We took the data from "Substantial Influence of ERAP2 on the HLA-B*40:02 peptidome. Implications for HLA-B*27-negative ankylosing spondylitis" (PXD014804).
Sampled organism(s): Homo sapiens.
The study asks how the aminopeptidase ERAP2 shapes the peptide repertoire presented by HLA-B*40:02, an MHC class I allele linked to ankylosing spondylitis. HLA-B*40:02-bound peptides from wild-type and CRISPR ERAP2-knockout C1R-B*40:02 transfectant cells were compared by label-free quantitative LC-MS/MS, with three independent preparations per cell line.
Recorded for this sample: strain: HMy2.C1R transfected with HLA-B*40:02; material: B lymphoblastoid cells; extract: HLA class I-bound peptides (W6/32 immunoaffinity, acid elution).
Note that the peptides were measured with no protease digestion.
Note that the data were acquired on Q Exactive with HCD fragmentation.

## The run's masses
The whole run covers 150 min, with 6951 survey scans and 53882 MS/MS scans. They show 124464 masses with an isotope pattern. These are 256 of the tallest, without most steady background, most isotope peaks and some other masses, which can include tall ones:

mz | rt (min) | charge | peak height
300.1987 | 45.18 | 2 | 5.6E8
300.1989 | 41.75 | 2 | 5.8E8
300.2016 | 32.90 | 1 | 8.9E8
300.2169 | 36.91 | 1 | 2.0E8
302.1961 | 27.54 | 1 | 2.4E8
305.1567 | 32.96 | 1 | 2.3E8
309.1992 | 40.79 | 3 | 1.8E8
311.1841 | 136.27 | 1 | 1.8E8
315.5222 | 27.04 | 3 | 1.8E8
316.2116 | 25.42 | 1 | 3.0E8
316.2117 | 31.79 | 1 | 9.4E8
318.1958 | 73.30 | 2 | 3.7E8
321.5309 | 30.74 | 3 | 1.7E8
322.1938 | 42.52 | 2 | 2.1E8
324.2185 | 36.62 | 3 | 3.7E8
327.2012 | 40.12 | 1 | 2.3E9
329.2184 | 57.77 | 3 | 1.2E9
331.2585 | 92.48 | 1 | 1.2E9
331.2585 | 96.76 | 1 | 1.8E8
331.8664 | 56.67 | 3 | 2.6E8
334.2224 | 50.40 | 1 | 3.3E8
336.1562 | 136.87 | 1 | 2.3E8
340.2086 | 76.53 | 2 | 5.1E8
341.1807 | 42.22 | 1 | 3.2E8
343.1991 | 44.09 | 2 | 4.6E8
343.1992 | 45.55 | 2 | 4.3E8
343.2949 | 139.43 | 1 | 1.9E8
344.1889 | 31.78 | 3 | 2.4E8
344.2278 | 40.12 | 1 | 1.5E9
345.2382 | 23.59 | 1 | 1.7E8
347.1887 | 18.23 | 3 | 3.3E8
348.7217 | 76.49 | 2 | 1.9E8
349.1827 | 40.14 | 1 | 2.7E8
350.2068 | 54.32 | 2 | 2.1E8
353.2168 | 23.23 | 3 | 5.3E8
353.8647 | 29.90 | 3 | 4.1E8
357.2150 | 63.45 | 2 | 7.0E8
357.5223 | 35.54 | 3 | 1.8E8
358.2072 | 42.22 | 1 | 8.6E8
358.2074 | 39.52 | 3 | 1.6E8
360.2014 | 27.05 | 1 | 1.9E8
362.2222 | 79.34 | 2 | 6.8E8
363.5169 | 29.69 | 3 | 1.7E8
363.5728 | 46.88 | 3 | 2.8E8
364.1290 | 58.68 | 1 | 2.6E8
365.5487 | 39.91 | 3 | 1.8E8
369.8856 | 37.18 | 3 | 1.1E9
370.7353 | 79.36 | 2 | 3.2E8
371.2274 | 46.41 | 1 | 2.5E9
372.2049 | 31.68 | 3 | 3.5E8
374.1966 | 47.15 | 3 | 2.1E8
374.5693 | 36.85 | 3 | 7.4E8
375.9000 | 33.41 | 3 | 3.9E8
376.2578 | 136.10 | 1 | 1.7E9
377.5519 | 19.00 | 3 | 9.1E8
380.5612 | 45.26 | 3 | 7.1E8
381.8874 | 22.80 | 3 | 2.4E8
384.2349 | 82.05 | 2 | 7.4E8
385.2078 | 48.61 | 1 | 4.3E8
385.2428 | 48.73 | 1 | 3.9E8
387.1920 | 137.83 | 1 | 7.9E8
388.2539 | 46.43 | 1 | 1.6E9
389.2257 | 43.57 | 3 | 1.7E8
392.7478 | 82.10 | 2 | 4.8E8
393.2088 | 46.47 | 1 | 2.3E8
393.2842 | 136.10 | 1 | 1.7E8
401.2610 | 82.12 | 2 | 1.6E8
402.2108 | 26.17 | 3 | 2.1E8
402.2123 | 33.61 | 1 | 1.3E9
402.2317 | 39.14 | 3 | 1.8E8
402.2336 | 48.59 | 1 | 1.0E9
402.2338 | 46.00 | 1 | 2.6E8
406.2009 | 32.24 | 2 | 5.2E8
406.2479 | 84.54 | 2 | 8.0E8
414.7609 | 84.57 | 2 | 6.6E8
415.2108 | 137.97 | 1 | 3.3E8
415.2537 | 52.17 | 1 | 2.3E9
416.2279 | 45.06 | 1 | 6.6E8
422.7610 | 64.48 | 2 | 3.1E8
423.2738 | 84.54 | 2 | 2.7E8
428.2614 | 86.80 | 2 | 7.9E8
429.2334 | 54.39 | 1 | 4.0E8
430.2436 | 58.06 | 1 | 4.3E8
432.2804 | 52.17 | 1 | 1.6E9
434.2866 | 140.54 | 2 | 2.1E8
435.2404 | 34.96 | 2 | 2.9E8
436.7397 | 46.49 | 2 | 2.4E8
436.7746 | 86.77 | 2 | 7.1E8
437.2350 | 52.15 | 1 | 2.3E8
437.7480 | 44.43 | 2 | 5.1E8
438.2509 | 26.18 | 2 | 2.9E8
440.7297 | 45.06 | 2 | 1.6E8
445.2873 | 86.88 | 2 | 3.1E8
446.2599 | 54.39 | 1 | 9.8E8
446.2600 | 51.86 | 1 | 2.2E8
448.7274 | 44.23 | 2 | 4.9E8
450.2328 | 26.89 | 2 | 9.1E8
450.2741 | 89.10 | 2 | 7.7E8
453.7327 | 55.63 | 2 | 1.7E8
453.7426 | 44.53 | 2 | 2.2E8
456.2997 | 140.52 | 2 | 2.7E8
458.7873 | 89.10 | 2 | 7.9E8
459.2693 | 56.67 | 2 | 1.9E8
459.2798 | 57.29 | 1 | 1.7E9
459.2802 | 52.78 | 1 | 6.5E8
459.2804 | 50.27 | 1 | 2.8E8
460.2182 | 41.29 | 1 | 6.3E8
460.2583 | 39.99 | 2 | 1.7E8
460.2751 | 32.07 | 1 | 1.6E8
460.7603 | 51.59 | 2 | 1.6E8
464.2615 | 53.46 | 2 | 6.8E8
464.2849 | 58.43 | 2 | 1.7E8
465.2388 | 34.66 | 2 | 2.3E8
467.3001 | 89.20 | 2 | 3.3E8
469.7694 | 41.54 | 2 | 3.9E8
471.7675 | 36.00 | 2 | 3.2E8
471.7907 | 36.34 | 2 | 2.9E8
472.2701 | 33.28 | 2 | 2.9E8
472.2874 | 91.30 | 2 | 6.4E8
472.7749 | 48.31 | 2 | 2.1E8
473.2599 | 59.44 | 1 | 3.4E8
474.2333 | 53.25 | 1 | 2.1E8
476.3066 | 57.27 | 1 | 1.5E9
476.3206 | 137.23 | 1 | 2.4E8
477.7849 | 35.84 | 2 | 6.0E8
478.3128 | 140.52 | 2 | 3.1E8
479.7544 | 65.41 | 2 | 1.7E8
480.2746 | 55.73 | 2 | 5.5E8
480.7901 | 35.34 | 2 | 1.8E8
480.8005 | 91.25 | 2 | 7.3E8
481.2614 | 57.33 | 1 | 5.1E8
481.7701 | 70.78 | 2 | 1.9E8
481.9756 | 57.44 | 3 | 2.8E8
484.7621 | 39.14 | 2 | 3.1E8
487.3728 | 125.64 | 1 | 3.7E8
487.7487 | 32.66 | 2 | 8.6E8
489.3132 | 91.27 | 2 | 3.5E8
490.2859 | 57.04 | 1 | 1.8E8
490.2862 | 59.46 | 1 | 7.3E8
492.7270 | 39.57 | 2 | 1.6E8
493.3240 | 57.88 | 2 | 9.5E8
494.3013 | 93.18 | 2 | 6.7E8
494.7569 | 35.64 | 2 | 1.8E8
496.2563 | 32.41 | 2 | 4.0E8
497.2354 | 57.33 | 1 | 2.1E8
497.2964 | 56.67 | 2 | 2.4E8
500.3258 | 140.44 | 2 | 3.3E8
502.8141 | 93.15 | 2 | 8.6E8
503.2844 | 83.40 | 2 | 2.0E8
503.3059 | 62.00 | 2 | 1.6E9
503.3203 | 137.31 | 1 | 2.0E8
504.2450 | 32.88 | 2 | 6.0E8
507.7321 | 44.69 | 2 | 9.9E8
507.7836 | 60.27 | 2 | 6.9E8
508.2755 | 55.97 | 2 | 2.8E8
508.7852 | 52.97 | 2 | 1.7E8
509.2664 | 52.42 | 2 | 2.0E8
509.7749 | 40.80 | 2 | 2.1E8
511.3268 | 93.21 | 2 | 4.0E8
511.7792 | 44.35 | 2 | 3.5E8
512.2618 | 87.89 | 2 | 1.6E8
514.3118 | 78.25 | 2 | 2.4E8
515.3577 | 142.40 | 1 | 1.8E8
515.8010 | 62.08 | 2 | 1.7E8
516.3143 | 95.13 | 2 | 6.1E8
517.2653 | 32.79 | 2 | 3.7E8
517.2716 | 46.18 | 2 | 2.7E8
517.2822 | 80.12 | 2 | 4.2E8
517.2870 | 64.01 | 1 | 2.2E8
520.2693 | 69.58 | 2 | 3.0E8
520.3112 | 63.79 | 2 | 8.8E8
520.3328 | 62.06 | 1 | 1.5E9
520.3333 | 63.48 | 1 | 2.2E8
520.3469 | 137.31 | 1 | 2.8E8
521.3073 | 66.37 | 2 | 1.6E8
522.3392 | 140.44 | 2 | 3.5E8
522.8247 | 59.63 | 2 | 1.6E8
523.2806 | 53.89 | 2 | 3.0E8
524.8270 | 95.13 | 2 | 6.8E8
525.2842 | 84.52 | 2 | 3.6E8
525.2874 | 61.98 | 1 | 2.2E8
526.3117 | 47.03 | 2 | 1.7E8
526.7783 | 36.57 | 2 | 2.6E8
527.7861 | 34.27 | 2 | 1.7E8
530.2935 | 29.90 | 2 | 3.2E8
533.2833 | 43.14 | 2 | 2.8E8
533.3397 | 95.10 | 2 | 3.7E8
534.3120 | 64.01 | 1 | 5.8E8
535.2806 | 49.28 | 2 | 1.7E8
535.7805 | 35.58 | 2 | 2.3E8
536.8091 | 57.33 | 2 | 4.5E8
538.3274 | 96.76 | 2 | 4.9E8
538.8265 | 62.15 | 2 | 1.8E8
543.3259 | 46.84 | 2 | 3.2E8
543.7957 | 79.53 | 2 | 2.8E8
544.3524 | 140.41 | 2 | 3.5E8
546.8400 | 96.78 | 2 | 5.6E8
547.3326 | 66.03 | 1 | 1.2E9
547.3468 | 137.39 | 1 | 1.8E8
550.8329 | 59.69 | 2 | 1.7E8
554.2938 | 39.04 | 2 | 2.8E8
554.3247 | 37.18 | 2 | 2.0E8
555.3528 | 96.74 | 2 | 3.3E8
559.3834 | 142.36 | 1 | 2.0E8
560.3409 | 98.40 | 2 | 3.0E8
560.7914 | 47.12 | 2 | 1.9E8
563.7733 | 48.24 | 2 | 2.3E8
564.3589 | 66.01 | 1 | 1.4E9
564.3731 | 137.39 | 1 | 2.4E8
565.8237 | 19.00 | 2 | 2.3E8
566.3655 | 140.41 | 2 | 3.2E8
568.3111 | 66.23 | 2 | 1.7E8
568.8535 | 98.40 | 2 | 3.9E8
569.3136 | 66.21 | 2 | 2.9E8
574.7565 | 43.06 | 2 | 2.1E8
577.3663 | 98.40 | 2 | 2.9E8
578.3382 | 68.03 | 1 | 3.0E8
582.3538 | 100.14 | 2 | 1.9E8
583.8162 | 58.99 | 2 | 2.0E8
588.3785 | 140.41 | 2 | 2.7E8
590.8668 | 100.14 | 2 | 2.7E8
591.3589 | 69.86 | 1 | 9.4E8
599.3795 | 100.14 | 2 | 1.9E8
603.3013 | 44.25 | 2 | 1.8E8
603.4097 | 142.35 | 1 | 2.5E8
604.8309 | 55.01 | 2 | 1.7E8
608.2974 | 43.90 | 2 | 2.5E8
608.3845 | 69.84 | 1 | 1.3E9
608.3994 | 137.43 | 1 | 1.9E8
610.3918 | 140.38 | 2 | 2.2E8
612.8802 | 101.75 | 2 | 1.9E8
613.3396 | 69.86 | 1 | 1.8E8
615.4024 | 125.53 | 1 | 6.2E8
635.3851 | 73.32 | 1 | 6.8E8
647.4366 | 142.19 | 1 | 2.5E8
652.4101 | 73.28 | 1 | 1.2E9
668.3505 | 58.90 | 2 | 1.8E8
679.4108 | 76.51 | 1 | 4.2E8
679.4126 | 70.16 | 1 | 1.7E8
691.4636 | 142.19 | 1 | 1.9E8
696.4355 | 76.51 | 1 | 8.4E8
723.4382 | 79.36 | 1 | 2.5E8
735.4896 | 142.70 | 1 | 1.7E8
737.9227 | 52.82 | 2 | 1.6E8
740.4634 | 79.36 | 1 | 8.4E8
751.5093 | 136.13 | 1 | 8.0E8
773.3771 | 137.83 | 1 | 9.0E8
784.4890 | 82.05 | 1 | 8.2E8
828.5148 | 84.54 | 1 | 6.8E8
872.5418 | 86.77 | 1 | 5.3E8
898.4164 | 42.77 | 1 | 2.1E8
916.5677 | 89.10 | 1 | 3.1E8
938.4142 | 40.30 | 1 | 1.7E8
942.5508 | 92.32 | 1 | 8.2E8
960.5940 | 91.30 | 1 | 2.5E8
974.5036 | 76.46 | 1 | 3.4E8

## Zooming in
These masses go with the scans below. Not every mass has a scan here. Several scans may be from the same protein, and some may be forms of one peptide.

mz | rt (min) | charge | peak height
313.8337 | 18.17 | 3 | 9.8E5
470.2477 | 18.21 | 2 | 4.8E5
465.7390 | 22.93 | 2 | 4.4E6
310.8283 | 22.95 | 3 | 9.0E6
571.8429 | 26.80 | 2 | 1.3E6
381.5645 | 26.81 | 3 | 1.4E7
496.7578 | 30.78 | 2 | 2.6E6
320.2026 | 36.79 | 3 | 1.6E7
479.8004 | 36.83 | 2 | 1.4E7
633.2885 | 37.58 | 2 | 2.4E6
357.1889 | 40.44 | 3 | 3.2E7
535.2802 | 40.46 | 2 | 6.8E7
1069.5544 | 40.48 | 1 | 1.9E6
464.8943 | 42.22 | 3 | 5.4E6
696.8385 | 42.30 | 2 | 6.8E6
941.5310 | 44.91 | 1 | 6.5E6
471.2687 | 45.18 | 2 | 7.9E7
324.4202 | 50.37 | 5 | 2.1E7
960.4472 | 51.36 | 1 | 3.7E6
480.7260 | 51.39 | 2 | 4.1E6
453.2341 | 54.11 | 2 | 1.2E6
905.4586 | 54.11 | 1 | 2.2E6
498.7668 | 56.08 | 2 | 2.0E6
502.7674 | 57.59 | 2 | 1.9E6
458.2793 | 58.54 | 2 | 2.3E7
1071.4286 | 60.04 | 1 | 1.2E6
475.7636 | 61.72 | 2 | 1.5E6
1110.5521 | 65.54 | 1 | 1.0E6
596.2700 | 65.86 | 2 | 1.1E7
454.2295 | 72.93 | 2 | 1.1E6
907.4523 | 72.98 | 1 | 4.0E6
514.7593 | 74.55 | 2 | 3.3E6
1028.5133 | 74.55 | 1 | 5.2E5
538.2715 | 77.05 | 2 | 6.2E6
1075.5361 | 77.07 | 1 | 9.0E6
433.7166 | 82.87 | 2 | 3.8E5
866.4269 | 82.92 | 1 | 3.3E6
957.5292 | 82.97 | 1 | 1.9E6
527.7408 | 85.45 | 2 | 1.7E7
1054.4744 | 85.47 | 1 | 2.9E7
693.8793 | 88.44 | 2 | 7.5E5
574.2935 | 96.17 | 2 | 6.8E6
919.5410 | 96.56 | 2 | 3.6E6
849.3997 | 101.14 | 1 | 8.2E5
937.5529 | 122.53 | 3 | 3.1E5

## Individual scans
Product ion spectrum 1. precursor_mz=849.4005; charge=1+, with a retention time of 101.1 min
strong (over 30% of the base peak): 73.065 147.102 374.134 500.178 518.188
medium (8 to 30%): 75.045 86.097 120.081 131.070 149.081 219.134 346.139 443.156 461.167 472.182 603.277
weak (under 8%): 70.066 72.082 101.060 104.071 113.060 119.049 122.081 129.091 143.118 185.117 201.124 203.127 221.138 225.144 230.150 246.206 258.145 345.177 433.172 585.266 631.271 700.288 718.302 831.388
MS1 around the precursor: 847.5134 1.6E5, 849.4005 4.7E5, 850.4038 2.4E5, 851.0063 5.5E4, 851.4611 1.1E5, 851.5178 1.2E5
Labelled peaks: 86.097 is imm. L/I | 120.081 is imm. F | 201.124 is y2-H2O | 219.134 is y2 | 258.145 is int. SGI | 345.177 is int. SGIS | 346.139 is a3 | 374.134 is b3 | 433.172 is a4 | 443.156 is b4-H2O | 461.167 is b4 | 500.178 is b5-H2O | 518.188 is b5 | 603.277 is a6 | 631.271 is b6 | 700.288 is b7-H2O | 718.302 is b7 | 831.388 is parent-H2O
Sequences that fit: {"[-17.0265]-QDFSGISL": "almost certain"}

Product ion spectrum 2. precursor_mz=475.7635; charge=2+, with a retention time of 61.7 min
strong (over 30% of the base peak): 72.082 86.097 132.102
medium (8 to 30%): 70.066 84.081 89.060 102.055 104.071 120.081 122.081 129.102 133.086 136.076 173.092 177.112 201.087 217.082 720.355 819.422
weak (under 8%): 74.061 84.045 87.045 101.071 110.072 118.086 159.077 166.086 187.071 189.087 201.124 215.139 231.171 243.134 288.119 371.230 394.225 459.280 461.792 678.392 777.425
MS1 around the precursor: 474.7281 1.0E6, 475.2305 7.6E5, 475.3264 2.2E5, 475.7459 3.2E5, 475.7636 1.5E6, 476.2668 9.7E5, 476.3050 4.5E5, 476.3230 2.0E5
Labelled peaks: 72.082 is imm. V | 84.045 is imm. E-H2O | 84.081 is imm. K-NH3 | 86.097 is imm. L/I | 102.055 is imm. E | 132.102 is y1 | 136.076 is imm. Y | 159.077 is int. GE-CO | 187.071 is int. GE | 215.139 is int. EL-CO | 231.171 is y2 | 243.134 is int. EL | 371.230 is b3 | 720.355 is b6 | 819.422 is b7
Sequences that fit: {"KELYGEVI": "more likely than not"}

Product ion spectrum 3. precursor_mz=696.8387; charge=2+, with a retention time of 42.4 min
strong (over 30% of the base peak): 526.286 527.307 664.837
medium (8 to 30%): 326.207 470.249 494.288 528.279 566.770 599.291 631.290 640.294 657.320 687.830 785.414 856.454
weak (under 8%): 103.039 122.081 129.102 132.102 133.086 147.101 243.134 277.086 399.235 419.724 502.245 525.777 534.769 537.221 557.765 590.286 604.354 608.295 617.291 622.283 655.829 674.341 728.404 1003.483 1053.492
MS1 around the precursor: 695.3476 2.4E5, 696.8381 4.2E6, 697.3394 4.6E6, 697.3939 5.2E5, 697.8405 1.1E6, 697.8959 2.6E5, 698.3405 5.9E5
Labelled peaks: 132.102 is y1 | 243.134 is y2-H2O | 399.235 is b3 | 419.724 is b7-H2O++ | 502.245 is b8++ | 528.279 is b4 | 537.221 is y4 | 557.765 is b9-H2O++ | 566.770 is b9++ | 622.283 is b10-H2O++ | 631.290 is b10++ | 640.294 is b5-NH3 | 657.320 is b5 | 664.837 is parent-CH4SO++ | 687.830 is parent-H2O++ | 785.414 is b6 | 856.454 is b7 | 1003.483 is b8
Sequences that fit: {"RELEEKAM[+15.9949]EEL": "almost certain"}

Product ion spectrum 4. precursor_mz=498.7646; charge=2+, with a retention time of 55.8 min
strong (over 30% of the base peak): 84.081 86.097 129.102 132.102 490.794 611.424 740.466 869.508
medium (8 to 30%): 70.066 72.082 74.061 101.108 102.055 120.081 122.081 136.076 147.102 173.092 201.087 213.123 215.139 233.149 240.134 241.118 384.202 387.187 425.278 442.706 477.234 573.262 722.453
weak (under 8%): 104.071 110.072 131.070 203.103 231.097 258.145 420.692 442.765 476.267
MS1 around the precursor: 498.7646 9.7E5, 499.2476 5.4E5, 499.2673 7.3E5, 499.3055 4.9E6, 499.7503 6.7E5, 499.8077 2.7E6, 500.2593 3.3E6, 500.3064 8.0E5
Labelled peaks: 70.066 is imm. P | 74.061 is a1 | 86.097 is imm. L/I | 132.102 is y1 | 136.076 is imm. Y | 203.103 is b2 | 215.139 is y2-H2O | 233.149 is y2 | 387.187 is b4
Sequences that fit: {"TTSPITYTL": "more likely than not", "KETLYETI": "less likely"}
Another sequence also explains some of the peaks.

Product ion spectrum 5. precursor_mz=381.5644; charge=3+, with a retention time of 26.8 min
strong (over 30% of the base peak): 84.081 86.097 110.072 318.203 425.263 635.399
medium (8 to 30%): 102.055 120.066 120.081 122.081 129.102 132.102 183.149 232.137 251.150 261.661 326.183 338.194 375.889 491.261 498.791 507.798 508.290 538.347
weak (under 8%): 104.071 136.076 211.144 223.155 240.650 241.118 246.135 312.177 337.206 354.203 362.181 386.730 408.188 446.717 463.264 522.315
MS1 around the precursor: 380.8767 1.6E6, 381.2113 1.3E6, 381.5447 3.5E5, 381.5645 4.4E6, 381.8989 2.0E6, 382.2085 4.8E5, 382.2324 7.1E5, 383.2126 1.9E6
Labelled peaks: 84.081 is imm. K-NH3 | 86.097 is imm. L/I | 102.055 is imm. E | 110.072 is imm. H | 132.102 is y1 | 183.149 is int. PL-CO | 211.144 is int. PL | 223.155 is int. LH-CO | 241.118 is b2-NH3 | 246.135 is b4-NH3++ | 251.150 is int. LH | 318.203 is y5++ | 354.203 is b3-NH3 | 375.889 is parent-NH3+++ | 386.730 is y6++ | 425.263 is y3 | 491.261 is b4-NH3 | 498.791 is y8-H2O++ | 507.798 is y8++ | 508.290 is b4 | 538.347 is y4 | 635.399 is y5
Sequences that fit: {"KELHPLHRL": "almost certain"}

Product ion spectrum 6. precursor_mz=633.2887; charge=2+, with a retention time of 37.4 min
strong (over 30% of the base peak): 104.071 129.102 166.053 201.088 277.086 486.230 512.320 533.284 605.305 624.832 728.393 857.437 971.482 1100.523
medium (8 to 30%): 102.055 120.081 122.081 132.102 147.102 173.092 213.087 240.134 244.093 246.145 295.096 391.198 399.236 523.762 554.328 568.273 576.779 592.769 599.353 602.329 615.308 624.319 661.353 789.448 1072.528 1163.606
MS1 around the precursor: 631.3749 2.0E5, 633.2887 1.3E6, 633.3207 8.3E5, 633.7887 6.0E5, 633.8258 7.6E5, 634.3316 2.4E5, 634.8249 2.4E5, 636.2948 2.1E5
Labelled peaks: 102.055 is imm. E | 166.053 is y1 | 277.086 is y2-H2O | 295.096 is y2 | 399.236 is b3 | 512.320 is b4 | 599.353 is b5 | 728.393 is b6 | 857.437 is b7 | 971.482 is b8 | 1072.528 is a9 | 1100.523 is b9
Sequences that fit: {"REILSEENEM[+15.9949]": "almost certain"}

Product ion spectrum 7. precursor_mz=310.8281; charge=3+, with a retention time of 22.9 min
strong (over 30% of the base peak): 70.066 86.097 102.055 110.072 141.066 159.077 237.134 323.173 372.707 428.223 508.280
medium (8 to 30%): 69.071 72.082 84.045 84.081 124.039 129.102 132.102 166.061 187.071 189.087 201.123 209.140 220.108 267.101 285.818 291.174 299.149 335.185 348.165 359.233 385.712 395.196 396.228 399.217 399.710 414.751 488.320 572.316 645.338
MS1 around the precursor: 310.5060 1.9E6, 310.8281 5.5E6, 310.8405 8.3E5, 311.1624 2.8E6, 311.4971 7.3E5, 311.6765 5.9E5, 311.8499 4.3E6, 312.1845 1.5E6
Labelled peaks: 72.082 is imm. V | 84.045 is imm. E-H2O | 84.081 is imm. K-NH3 | 86.097 is imm. L/I | 102.055 is imm. E | 110.072 is imm. H | 159.077 is a2 | 187.071 is b2 | 209.140 is int. VH-CO | 237.134 is int. VH | 267.101 is y2 | 291.174 is y5-CH4SO++ | 323.173 is y5++ | 372.707 is y6++ | 395.196 is y3 | 428.223 is y7-H2O++ | 508.280 is y4 | 645.338 is y5
Sequences that fit: {"GEVHIKTM[+15.9949]": "almost certain"}

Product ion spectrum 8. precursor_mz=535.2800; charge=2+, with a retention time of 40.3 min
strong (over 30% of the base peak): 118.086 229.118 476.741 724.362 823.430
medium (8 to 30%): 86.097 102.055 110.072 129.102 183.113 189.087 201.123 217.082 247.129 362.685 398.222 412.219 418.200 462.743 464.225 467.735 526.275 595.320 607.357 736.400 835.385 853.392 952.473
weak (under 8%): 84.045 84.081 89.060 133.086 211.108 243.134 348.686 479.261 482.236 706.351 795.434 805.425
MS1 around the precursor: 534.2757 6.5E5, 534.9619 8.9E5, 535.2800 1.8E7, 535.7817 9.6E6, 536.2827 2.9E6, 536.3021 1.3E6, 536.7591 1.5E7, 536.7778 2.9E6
Labelled peaks: 84.045 is imm. E-H2O | 84.081 is imm. K-NH3 | 86.097 is imm. L/I | 102.055 is imm. E | 110.072 is imm. H | 118.086 is y1 | 189.087 is a2 | 217.082 is b2 | 229.118 is y2-H2O | 243.134 is int. IE | 247.129 is y2 | 362.685 is b6++ | 412.219 is b7++ | 464.225 is b4-H2O | 467.735 is b8-H2O++ | 476.741 is b8++ | 479.261 is int. HIEV | 482.236 is b4 | 526.275 is parent-H2O++ | 595.320 is b5 | 706.351 is b6-H2O | 724.362 is b6 | 795.434 is a7 | 805.425 is b7-H2O | 823.430 is b7 | 952.473 is b8
Sequences that fit: {"SEKHIEVEV": "almost certain"}

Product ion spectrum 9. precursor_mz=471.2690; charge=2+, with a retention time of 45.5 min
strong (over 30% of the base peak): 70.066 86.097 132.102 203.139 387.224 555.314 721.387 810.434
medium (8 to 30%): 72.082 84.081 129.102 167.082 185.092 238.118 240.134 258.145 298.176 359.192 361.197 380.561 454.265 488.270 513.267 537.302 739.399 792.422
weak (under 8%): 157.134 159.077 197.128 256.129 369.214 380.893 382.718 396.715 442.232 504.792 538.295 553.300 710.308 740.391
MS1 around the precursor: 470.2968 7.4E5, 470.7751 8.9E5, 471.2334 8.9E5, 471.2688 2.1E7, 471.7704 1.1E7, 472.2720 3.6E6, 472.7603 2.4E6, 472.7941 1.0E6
Labelled peaks: 70.066 is imm. P | 72.082 is imm. V | 84.081 is imm. K-NH3 | 86.097 is imm. L/I | 132.102 is y1 | 159.077 is int. SA | 167.082 is int. PS-H2O | 185.092 is int. PS | 197.128 is int. PV | 203.139 is y2 | 238.118 is int. PSA-H2O | 240.134 is b2-H2O | 256.129 is int. PSA | 258.145 is b2 | 298.176 is int. PVT | 361.197 is b7-H2O++ | 369.214 is y4-H2O | 387.224 is y4 | 396.715 is b8-H2O++ | 454.265 is b4 | 488.270 is y5 | 537.302 is b5-H2O | 553.300 is int. PVTPSA | 555.314 is b5 | 721.387 is b7-H2O | 739.399 is b7 | 792.422 is b8-H2O | 810.434 is b8
Sequences that fit: {"KEPVTPSAL": "almost certain"}

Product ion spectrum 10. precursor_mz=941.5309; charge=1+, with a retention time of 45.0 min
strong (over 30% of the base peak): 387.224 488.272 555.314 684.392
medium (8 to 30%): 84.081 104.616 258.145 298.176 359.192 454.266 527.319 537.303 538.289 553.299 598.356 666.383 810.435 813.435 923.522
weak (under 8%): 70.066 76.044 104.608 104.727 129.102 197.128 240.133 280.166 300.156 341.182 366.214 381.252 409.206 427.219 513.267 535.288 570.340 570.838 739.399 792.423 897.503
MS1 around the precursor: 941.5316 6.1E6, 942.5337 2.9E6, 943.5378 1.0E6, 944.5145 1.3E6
The same neutral mass as scan 9, at another charge and at about the same time. Shared peaks include scan 9's b2, b4, b5, b7, b8, y4 and y5.
Labelled peaks: 70.066 is imm. P | 84.081 is imm. K-NH3 | 197.128 is int. PV | 258.145 is b2 | 280.166 is int. PVT-H2O | 298.176 is int. PVT | 387.224 is y4 | 427.219 is int. EPVT | 454.266 is b4 | 488.272 is y5 | 527.319 is a5 | 537.303 is b5-H2O | 538.289 is b5-NH3 | 553.299 is int. PVTPSA | 555.314 is b5 | 666.383 is y7-H2O | 684.392 is y7 | 739.399 is b7 | 792.423 is b8-H2O | 810.435 is b8 | 813.435 is y8 | 923.522 is parent-H2O
Sequences that fit: {"KEPVTPSAL": "almost certain"}

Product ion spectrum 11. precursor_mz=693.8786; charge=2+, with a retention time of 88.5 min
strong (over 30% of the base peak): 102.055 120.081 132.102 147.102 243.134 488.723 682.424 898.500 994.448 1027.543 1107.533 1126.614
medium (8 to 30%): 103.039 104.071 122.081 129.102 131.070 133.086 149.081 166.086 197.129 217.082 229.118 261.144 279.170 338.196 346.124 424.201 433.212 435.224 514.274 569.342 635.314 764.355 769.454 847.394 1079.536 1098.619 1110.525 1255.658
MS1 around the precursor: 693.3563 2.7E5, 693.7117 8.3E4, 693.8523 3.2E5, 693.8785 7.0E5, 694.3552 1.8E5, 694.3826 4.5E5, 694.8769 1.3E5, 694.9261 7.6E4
Labelled peaks: 102.055 is imm. E | 132.102 is y1 | 243.134 is y2-H2O | 261.144 is y2 | 346.124 is int. SEE | 514.274 is b9++ | 569.342 is b5 | 682.424 is b6 | 769.454 is b7 | 898.500 is b8 | 1027.543 is b9 | 1098.619 is a10 | 1126.614 is b10 | 1255.658 is b11
Sequences that fit: {"REIGLLSEEVEL": "almost certain"}

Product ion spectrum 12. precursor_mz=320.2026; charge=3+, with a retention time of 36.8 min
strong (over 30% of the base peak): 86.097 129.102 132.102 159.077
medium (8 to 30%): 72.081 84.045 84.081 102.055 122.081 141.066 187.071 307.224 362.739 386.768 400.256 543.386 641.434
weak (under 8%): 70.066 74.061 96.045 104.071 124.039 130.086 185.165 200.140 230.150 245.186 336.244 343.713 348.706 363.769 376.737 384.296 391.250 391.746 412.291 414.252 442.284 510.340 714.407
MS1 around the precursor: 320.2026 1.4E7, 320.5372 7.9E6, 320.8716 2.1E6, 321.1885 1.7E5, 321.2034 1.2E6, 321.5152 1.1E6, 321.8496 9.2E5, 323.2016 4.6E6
Labelled peaks: 72.081 is imm. V | 74.061 is imm. T | 84.045 is imm. E-H2O | 84.081 is imm. K-NH3 | 86.097 is imm. L/I | 102.055 is imm. E | 132.102 is y1 | 159.077 is a2 | 187.071 is b2 | 200.140 is int. KA | 230.150 is int. TK | 245.186 is y2 | 336.244 is y6++ | 348.706 is b7-H2O++ | 386.768 is y7++ | 412.291 is int. AKVL | 414.252 is b8++ | 442.284 is y8-H2O++ | 543.386 is y5 | 714.407 is b7
Sequences that fit: {"GETKAKVLL": "almost certain"}

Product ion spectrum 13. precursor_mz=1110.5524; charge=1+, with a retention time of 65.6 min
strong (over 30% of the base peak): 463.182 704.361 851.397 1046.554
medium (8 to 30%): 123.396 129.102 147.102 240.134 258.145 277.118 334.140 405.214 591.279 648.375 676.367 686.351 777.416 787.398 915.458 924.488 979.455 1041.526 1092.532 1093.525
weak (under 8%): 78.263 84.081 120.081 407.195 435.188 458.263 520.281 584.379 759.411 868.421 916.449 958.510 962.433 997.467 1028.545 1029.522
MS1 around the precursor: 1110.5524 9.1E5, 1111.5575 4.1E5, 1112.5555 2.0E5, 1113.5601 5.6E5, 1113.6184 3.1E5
Labelled peaks: 84.081 is imm. K-NH3 | 120.081 is imm. F | 240.134 is int. EK-H2O | 258.145 is int. EK | 277.118 is int. EF | 334.140 is b3 | 405.214 is int. FEK | 407.195 is y3 | 435.188 is a4 | 463.182 is b4 | 520.281 is y4 | 584.379 is y5-CH4SO | 591.279 is b5 | 648.375 is y5 | 676.367 is a6 | 686.351 is b6-H2O | 704.361 is b6 | 759.411 is y6-H2O | 777.416 is y6 | 787.398 is b7-CH4SO | 851.397 is b7 | 915.458 is b8-CH4SO | 924.488 is y7 | 962.433 is b8-NH3 | 979.455 is b8 | 1046.554 is parent-CH4SO | 1092.532 is parent-H2O | 1093.525 is parent-NH3
Sequences that fit: {"GEFEKIM[+15.9949]QL": "almost certain"}

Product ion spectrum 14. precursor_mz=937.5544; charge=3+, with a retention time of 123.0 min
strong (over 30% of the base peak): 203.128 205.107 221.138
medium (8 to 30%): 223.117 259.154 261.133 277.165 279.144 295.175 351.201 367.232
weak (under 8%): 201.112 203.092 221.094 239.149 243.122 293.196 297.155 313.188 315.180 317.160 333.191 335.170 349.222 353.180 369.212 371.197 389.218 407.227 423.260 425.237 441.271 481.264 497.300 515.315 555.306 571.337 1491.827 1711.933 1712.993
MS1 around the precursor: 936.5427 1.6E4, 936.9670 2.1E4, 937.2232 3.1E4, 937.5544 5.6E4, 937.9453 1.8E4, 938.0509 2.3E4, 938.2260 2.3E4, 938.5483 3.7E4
Labelled peaks: no ion series assigned
Sequences that fit: unassigned

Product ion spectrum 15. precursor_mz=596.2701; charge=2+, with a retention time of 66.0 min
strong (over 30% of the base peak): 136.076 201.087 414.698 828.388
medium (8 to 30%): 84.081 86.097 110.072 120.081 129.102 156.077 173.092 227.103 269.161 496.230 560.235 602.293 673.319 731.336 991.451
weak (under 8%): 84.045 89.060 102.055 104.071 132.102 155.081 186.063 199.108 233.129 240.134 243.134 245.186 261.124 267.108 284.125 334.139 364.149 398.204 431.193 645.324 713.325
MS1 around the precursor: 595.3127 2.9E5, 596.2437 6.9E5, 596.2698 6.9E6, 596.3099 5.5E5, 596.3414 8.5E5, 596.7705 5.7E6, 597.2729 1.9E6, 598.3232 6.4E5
Labelled peaks: 84.045 is imm. E-H2O | 86.097 is imm. L/I | 102.055 is imm. E | 110.072 is imm. H | 120.081 is imm. F | 136.076 is imm. Y | 156.077 is y1 | 173.092 is a2 | 199.108 is int. PE-CO | 201.087 is b2 | 227.103 is int. PE | 233.129 is int. YP-CO | 243.134 is int. EI | 261.124 is int. YP | 269.161 is y2 | 284.125 is int. PEG | 334.139 is int. EGF | 364.149 is b3 | 398.204 is y3 | 414.698 is y7++ | 431.193 is int. PEGF | 496.230 is y8++ | 560.235 is int. PEGFE | 602.293 is y5 | 673.319 is int. PEGFEI | 713.325 is y6-H2O | 731.336 is y6 | 828.388 is y7 | 991.451 is y8
Sequences that fit: {"AEYPEGFEIH": "almost certain"}

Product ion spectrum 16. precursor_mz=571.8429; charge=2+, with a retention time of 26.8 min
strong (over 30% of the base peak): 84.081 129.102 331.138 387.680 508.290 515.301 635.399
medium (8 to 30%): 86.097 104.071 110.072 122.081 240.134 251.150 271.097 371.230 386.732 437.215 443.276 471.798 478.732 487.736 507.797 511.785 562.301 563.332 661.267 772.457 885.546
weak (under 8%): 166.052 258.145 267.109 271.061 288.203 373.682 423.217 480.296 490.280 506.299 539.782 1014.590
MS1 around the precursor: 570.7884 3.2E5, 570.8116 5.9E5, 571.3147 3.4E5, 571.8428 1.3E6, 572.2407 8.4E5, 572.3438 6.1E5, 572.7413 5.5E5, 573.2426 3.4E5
Same neutral mass as scan 5, at another charge and at about the same time. Recurring here: scan 5's b4, y5, y6++ and y8++.
Labelled peaks: 84.081 is imm. K-NH3 | 86.097 is imm. L/I | 110.072 is imm. H | 240.134 is b2-H2O | 251.150 is int. LH | 258.145 is b2 | 288.203 is y2 | 371.230 is b3 | 386.732 is y6++ | 443.276 is y7++ | 480.296 is a4 | 490.280 is b4-H2O | 506.299 is b8++ | 507.797 is y8++ | 508.290 is b4 | 563.332 is parent-NH3++ | 635.399 is y5 | 772.457 is y6 | 885.546 is y7 | 1014.590 is y8
Sequences that fit: {"KELHPLHRL": "almost certain"}

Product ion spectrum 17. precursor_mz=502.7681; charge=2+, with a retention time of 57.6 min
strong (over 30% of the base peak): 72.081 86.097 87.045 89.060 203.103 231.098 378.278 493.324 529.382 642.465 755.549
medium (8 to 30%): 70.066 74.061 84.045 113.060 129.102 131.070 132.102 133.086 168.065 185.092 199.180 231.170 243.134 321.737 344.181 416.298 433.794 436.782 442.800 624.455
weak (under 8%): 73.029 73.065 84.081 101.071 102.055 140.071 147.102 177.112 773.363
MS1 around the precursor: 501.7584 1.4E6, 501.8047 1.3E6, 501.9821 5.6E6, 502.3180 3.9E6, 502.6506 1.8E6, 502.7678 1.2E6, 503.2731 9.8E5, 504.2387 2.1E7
Labelled peaks: 72.081 is imm. V | 74.061 is a1 | 84.045 is imm. E-H2O | 86.097 is imm. L/I | 101.071 is imm. Q | 102.055 is imm. E | 132.102 is y1 | 203.103 is a2 | 231.098 is b2 | 231.170 is y2
Sequences that fit: {"TEQTVSQVL": "highly likely"}

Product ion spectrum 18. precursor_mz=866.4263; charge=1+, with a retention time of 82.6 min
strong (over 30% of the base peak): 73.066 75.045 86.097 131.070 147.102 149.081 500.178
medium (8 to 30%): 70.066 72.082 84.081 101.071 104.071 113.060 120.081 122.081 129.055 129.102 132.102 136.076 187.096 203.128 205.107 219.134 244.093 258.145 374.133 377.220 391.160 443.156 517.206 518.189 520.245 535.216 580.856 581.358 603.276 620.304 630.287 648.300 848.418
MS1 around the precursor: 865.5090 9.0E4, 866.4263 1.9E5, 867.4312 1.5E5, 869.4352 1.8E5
Relative to scan 1, the neutral mass is about 17.03 Da heavier. Recurring here: scan 1's y2. Moved by the same mass: that scan's b3 to 391.160, b5 to 535.216, b6 to 648.300.
Labelled peaks: 86.097 is imm. L/I | 101.071 is a1 | 120.081 is imm. F | 132.102 is y1 | 219.134 is y2 | 244.093 is b2 | 258.145 is int. SGI | 391.160 is b3 | 517.206 is b5-H2O | 518.189 is b5-NH3 | 535.216 is b5 | 620.304 is a6 | 630.287 is b6-H2O | 648.300 is b6 | 848.418 is parent-H2O
Sequences that fit: {"QDFSGISL": "almost certain"}

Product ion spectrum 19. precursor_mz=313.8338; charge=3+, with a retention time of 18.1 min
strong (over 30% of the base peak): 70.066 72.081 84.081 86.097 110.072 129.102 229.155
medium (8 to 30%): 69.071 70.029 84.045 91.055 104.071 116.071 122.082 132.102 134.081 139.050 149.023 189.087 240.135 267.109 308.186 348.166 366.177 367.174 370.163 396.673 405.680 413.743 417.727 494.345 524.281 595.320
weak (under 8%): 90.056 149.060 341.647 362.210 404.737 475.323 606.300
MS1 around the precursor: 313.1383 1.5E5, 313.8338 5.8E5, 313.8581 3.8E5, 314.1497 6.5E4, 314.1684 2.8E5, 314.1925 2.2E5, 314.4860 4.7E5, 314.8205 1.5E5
Labelled peaks: 70.066 is imm. P | 84.045 is imm. E-H2O | 84.081 is imm. K-NH3 | 86.097 is imm. L/I | 110.072 is imm. H | 132.102 is y1 | 189.087 is a2 | 229.155 is y2 | 362.210 is y7++ | 367.174 is int. AGTH | 417.727 is y8-H2O++ | 524.281 is y5 | 595.320 is y6
Sequences that fit: {"SEKAGTHPL": "almost certain"}

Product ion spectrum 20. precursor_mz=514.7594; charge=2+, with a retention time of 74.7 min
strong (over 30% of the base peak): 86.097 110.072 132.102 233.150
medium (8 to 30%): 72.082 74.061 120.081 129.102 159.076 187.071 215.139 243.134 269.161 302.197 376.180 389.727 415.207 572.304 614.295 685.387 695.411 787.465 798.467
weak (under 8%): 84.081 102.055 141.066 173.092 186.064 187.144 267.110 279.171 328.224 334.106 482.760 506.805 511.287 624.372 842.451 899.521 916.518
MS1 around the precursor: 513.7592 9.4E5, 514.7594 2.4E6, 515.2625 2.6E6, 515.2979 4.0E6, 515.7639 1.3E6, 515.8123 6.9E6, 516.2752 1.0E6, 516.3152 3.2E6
Labelled peaks: 86.097 is imm. L/I | 102.055 is imm. E | 110.072 is imm. H | 132.102 is y1 | 159.076 is a2 | 187.071 is b2 | 215.139 is int. IE-CO | 243.134 is int. IE | 269.161 is y2 | 334.106 is b3 | 482.760 is parent-CH4SO++ | 511.287 is y4 | 624.372 is y5 | 695.411 is y6 | 842.451 is y7
Sequences that fit: {"GEM[+15.9949]AIELHL": "almost certain"}

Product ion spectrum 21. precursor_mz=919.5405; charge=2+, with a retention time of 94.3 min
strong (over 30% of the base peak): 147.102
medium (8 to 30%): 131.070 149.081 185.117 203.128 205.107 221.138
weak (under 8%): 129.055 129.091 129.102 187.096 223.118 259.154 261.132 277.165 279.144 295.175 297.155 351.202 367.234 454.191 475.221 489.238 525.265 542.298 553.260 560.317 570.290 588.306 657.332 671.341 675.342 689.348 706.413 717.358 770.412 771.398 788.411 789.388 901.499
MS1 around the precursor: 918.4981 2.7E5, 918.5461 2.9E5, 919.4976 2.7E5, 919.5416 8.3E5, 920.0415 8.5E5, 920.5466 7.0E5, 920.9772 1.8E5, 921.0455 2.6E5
Labelled peaks: no ion series assigned
Sequences that fit: no confident match

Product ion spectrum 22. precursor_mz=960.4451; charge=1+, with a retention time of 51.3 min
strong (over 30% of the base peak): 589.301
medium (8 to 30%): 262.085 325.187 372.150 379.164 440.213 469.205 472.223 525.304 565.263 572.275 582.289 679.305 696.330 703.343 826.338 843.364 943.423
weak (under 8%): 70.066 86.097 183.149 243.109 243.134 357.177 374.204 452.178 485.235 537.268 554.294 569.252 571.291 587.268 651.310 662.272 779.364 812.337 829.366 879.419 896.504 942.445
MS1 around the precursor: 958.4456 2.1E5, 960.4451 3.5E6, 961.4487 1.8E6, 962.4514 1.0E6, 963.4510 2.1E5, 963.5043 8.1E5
Labelled peaks: 70.066 is imm. P | 86.097 is imm. L/I | 262.085 is int. NM[+15.9949] | 325.187 is int. NPI | 372.150 is b4 | 379.164 is y3 | 452.178 is b5-NH3 | 469.205 is b5 | 472.223 is int. PINM[+15.9949] | 525.304 is y5-CH4SO | 554.294 is a6 | 565.263 is b6-NH3 | 572.275 is y5-NH3 | 582.289 is b6 | 589.301 is y5 | 679.305 is b7-NH3 | 696.330 is b7 | 703.343 is y6 | 779.364 is b8-CH4SO | 826.338 is b8-NH3 | 843.364 is b8 | 943.423 is parent-NH3
Sequences that fit: {"GEANPINM[+15.9949]V": "almost certain"}

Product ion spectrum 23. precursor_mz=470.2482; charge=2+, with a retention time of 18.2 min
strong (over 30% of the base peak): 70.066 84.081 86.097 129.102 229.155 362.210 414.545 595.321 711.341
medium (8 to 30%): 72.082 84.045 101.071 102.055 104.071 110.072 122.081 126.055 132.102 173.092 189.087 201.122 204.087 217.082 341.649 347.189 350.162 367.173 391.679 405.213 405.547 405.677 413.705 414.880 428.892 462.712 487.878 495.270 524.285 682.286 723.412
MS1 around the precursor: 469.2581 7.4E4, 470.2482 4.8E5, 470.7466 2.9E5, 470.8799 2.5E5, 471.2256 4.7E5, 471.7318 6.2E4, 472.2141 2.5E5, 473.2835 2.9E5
The same neutral mass as scan 19, at another charge and at about the same time. Shared peaks include scan 19's y1, y2, y5, y6 and y7++.
Labelled peaks: 70.066 is imm. P | 84.045 is imm. E-H2O | 84.081 is imm. K-NH3 | 86.097 is imm. L/I | 102.055 is imm. E | 110.072 is imm. H | 132.102 is y1 | 189.087 is a2 | 217.082 is b2 | 229.155 is y2 | 362.210 is y7++ | 367.173 is int. AGTH | 524.285 is y5 | 595.321 is y6 | 711.341 is b7 | 723.412 is y7
Sequences that fit: {"SEKAGTHPL": "almost certain"}

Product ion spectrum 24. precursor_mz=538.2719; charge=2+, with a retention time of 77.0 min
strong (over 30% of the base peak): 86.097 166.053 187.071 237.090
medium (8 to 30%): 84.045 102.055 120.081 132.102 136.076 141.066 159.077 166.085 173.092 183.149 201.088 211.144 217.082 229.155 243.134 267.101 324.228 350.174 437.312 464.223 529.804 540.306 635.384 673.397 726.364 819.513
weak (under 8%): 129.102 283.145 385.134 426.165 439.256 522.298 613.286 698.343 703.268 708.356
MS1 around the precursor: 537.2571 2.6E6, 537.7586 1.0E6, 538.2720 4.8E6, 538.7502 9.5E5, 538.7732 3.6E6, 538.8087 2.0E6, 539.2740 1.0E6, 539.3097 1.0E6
Labelled peaks: 84.045 is imm. E-H2O | 86.097 is imm. L/I | 102.055 is imm. E | 159.077 is a2 | 166.053 is y1 | 173.092 is y2-CH4SO | 183.149 is int. PL-CO | 187.071 is b2 | 211.144 is int. PL | 217.082 is int. TD | 237.090 is y2 | 324.228 is int. PLL | 350.174 is y3 | 385.134 is b4-H2O | 437.312 is int. PLLI | 439.256 is int. DPLL | 613.286 is b6 | 673.397 is y6 | 708.356 is b7-H2O | 726.364 is b7
Sequences that fit: {"GETDPLLIAM[+15.9949]": "almost certain"}

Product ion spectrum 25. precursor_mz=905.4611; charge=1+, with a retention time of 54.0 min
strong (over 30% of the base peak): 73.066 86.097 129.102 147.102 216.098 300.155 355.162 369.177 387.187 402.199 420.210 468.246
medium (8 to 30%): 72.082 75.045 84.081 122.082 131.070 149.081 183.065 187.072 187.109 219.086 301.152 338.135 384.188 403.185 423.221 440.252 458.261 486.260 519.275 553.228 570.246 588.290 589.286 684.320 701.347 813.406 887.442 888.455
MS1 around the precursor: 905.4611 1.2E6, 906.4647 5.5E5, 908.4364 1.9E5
Labelled peaks: 72.082 is imm. V | 86.097 is imm. L/I | 187.072 is b2 | 187.109 is y2-H2O | 216.098 is int. NT | 300.155 is b3 | 301.152 is int. SVN | 369.177 is b4-H2O | 387.187 is b4 | 402.199 is y4-H2O | 403.185 is y4-NH3 | 420.210 is y4 | 458.261 is a5 | 468.246 is b5-H2O | 486.260 is b5 | 519.275 is y5 | 589.286 is y6-NH3 | 684.320 is b7-NH3 | 701.347 is b7 | 887.442 is parent-H2O
Sequences that fit: {"GEISVNTSV": "almost certain"}

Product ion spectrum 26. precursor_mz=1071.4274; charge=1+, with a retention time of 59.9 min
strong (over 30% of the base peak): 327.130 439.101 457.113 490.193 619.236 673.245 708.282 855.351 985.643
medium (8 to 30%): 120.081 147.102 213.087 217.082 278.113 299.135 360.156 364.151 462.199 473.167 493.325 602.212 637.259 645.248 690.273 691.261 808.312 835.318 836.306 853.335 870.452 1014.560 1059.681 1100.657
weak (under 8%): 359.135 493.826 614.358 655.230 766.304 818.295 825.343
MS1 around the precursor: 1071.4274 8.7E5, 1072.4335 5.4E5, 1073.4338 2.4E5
Labelled peaks: 120.081 is imm. F | 217.082 is b2 | 327.130 is int. PDN | 360.156 is int. FPD | 364.151 is b3 | 490.193 is int. PDNY | 619.236 is int. PDNYE | 673.245 is b6-NH3 | 690.273 is b6 | 691.261 is y6-NH3 | 708.282 is y6 | 825.343 is a7 | 835.318 is b7-H2O | 836.306 is b7-NH3 | 853.335 is b7 | 855.351 is y7
Sequences that fit: {"SEFPDNYEA": "almost certain"}

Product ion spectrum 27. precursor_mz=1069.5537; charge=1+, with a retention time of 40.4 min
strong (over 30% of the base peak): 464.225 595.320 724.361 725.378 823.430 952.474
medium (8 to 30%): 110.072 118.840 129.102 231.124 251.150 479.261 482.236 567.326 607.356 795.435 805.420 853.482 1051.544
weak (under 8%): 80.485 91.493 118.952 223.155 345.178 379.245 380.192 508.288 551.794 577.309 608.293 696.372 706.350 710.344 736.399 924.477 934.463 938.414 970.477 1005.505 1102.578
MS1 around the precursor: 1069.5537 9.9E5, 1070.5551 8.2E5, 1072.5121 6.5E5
The same neutral mass as scan 8, in a different charge state and at about the same time. Recurring here: that scan's b4, b5, b6, b7 and b8.
Labelled peaks: 110.072 is imm. H | 223.155 is int. HI-CO | 251.150 is int. HI | 345.178 is b3 | 379.245 is int. KHI | 380.192 is int. HIE | 464.225 is b4-H2O | 479.261 is int. HIEV | 482.236 is b4 | 508.288 is int. EKHI | 567.326 is a5 | 577.309 is b5-H2O | 595.320 is b5 | 696.372 is a6 | 706.350 is b6-H2O | 724.361 is b6 | 725.378 is y6 | 795.435 is a7 | 805.420 is b7-H2O | 823.430 is b7 | 853.482 is y7 | 924.477 is a8 | 934.463 is b8-H2O | 952.474 is b8 | 1051.544 is parent-H2O
Sequences that fit: {"SEKHIEVEV": "almost certain"}

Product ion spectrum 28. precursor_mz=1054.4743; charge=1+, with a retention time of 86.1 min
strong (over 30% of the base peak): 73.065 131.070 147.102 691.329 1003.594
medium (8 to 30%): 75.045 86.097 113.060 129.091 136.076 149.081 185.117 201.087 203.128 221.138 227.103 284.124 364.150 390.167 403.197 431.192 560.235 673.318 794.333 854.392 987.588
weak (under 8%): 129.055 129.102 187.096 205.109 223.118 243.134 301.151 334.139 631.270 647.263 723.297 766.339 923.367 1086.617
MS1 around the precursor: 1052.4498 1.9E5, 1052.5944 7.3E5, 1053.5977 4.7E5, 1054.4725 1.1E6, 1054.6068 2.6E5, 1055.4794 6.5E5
Compared with scan 15, this peptide measures about 137.06 Da lighter. Shared peaks include scan 15's b2 and b3. Shifted by that mass: scan 15's y7 to 691.329 (y6 here), y8 to 854.392 (y7 here).
Labelled peaks: 86.097 is imm. L/I | 136.076 is imm. Y | 201.087 is b2 | 243.134 is y2-H2O | 284.124 is int. PEG | 334.139 is int. EGF | 364.150 is b3 | 390.167 is int. EYP | 431.192 is int. PEGF | 560.235 is int. PEGFE | 647.263 is b6 | 673.318 is y6-H2O | 691.329 is y6 | 766.339 is a7 | 794.333 is b7 | 854.392 is y7
Sequences that fit: {"AEYPEGFEI": "almost certain"}

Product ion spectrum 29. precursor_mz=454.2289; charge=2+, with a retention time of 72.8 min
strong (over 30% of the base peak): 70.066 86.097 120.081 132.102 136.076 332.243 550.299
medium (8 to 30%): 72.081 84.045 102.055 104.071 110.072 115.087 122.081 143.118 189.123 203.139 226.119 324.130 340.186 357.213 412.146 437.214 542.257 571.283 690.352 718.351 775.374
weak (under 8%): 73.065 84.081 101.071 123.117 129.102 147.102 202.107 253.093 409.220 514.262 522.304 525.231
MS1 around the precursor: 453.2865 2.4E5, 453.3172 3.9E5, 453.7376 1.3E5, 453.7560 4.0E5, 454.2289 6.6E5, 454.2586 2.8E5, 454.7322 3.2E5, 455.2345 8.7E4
Labelled peaks: 84.045 is imm. E-H2O | 86.097 is imm. L/I | 101.071 is a1 | 102.055 is imm. E | 132.102 is y1 | 136.076 is imm. Y | 203.139 is y2 | 412.146 is b5-NH3 | 514.262 is a6 | 525.231 is b6-NH3 | 542.257 is b6
Sequences that fit: {"QEGGGLYAL": "highly likely"}

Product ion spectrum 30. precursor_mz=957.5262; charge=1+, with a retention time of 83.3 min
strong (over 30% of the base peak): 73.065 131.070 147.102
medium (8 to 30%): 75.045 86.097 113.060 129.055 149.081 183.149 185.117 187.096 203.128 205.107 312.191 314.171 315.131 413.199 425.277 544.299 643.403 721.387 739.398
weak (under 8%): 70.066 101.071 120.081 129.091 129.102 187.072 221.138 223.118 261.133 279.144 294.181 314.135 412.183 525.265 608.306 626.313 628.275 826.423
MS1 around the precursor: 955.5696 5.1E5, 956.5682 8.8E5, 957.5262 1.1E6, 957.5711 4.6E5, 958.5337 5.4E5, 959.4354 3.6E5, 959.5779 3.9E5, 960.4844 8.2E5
Labelled peaks: 70.066 is imm. P | 86.097 is imm. L/I | 101.071 is imm. Q | 187.072 is b2 | 315.131 is b3 | 412.183 is b4 | 525.265 is b5 | 608.306 is b6-H2O | 626.313 is b6 | 643.403 is y6 | 721.387 is b7-H2O | 739.398 is b7 | 826.423 is b8
Sequences that fit: {"GEQPITLSI": "almost certain"}

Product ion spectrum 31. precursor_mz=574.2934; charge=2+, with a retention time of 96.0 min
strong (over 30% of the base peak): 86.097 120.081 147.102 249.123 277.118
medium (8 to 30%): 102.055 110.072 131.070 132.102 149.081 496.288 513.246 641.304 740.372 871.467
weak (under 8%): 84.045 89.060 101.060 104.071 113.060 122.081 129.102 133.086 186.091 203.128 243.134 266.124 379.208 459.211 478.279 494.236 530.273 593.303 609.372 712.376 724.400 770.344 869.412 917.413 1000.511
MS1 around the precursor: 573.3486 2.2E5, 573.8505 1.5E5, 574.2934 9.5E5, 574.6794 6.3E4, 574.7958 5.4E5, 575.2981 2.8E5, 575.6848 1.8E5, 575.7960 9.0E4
Labelled peaks: 84.045 is imm. E-H2O | 86.097 is imm. L/I | 102.055 is imm. E | 110.072 is imm. H | 120.081 is imm. F | 132.102 is y1 | 249.123 is a2 | 266.124 is int. HQ | 277.118 is b2 | 379.208 is int. IHQ | 459.211 is b7++ | 478.279 is y4-H2O | 494.236 is int. DIHQ | 496.288 is y4 | 513.246 is int. FDIH | 609.372 is y5 | 724.400 is y6 | 871.467 is y7 | 917.413 is b7 | 1000.511 is y8
Sequences that fit: {"FEFDIHQVI": "almost certain"}

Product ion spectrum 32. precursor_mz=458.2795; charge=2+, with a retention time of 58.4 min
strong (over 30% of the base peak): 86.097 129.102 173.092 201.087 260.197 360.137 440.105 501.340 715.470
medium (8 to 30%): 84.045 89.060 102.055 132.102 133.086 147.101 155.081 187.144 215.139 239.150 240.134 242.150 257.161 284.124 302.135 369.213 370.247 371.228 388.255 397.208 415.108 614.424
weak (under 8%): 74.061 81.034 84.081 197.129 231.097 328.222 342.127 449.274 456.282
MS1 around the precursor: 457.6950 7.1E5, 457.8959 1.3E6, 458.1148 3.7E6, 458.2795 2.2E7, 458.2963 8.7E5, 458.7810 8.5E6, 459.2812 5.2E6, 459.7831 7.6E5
Labelled peaks: 74.061 is imm. T | 84.045 is imm. E-H2O | 84.081 is imm. K-NH3 | 86.097 is imm. L/I | 102.055 is imm. E | 132.102 is y1 | 173.092 is a2 | 187.144 is int. TI-CO | 197.129 is int. TI-H2O | 201.087 is b2 | 215.139 is int. TI | 231.097 is int. ET | 242.150 is int. IQ | 257.161 is int. QK | 260.197 is y2 | 284.124 is b3-H2O | 302.135 is b3 | 328.222 is int. TII | 370.247 is y3-H2O | 371.228 is y3-NH3 | 388.255 is y3 | 397.208 is b4-H2O | 449.274 is parent-H2O++ | 456.282 is int. TIIQ | 501.340 is y4 | 614.424 is y5 | 715.470 is y6
Sequences that fit: {"AETIIQKI": "almost certain"}

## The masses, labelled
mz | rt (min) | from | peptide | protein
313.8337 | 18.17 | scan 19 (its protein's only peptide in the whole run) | SEKAGTHPL | SLAMF1 (rests on one peptide)
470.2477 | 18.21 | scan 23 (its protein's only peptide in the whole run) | SEKAGTHPL | SLAMF1 (rests on one peptide)
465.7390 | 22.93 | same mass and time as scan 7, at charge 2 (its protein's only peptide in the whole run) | GEVHIKTM[+15.9949] | APBA3 (rests on one peptide)
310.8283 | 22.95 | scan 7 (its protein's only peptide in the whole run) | GEVHIKTM[+15.9949] | APBA3 (rests on one peptide)
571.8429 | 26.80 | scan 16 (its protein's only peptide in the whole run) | KELHPLHRL | RPUSD2 (rests on one peptide)
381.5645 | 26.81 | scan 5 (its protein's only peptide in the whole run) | KELHPLHRL | RPUSD2 (rests on one peptide)
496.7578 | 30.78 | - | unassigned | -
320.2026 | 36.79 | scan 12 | GETKAKVLL | MTHFD1
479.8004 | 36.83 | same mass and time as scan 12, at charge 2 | GETKAKVLL | MTHFD1
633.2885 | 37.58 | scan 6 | REILSEENEM[+15.9949] | ACSL4
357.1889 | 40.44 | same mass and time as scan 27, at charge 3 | SEKHIEVEV | NOL11
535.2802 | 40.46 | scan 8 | SEKHIEVEV | NOL11
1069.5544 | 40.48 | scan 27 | SEKHIEVEV | NOL11
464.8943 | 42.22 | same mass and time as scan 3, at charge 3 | RELEEKAM[+15.9949]EEL | KIF2C
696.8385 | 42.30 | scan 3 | RELEEKAM[+15.9949]EEL | KIF2C
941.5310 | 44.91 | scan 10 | KEPVTPSAL | AURKB
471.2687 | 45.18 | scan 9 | KEPVTPSAL | AURKB
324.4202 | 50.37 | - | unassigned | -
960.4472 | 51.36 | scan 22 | GEANPINM[+15.9949]V | INPP5D
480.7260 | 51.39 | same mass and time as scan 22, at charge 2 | GEANPINM[+15.9949]V | INPP5D
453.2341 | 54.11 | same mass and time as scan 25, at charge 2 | GEISVNTSV | IPO4
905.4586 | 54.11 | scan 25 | GEISVNTSV | IPO4
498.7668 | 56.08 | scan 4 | TTSPITYTL (uncertain) | -
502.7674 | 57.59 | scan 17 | TEQTVSQVL | COPZ1
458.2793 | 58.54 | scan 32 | AETIIQKI | INPP5D
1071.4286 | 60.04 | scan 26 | SEFPDNYEA | RALGAPB
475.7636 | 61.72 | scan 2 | KELYGEVI (uncertain) | INPP5D, if the peptide is right
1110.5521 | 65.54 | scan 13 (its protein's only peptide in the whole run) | GEFEKIM[+15.9949]QL | TATDN3 (rests on one peptide)
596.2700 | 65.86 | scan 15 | AEYPEGFEIH | ACSL4
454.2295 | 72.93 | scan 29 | QEGGGLYAL | PSMD1
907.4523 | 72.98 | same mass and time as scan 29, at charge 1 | QEGGGLYAL | PSMD1
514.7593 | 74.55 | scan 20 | GEM[+15.9949]AIELHL | PSMD1
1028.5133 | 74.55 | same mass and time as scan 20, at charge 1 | GEM[+15.9949]AIELHL | PSMD1
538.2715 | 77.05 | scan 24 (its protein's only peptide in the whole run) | GETDPLLIAM[+15.9949] | POLR2F (rests on one peptide)
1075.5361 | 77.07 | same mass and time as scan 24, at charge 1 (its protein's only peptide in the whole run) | GETDPLLIAM[+15.9949] | POLR2F (rests on one peptide)
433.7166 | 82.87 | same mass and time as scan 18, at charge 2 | QDFSGISL | UBR2
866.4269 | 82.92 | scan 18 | QDFSGISL | UBR2
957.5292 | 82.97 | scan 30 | GEQPITLSI | UBR2
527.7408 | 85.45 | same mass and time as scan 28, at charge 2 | AEYPEGFEI | ACSL4
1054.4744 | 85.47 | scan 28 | AEYPEGFEI | ACSL4
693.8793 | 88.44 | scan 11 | REIGLLSEEVEL | MTHFD1
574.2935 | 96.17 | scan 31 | FEFDIHQVI | NUP85
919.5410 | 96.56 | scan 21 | unassigned | -
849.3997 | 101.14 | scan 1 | [-17.0265]-QDFSGISL | UBR2
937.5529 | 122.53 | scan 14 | unassigned | -

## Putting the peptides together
- Scans 1, 18 and 30: 2 peptides of E3 ubiquitin-protein ligase UBR2 (UBR2, Q8IWV8). These scans cover residues 583-591 and 1430-1437 of its 1755 residues.
- Scans 6, 15 and 28: 3 peptides of Long-chain-fatty-acid--CoA ligase 4 (ACSL4, O60488). These scans cover residues 99-108 and 236-245 of its 711 residues.
- Scans 11 and 12: 2 peptides of C-1-tetrahydrofolate synthase, cytoplasmic (MTHFD1, P11586). These scans cover residues 336-347 and 349-357 of its 935 residues.
- Scans 20 and 29: 2 peptides of 26S proteasome non-ATPase regulatory subunit 1 (PSMD1, Q99460). These scans cover residues 331-339 and 438-446 of its 953 residues.
- Scans 22 and 32: 2 peptides of Phosphatidylinositol 3,4,5-trisphosphate 5-phosphatase 1 (INPP5D, Q92835). These scans cover residues 254-262 and 599-606 of its 1189 residues. Scan 2 may belong here too.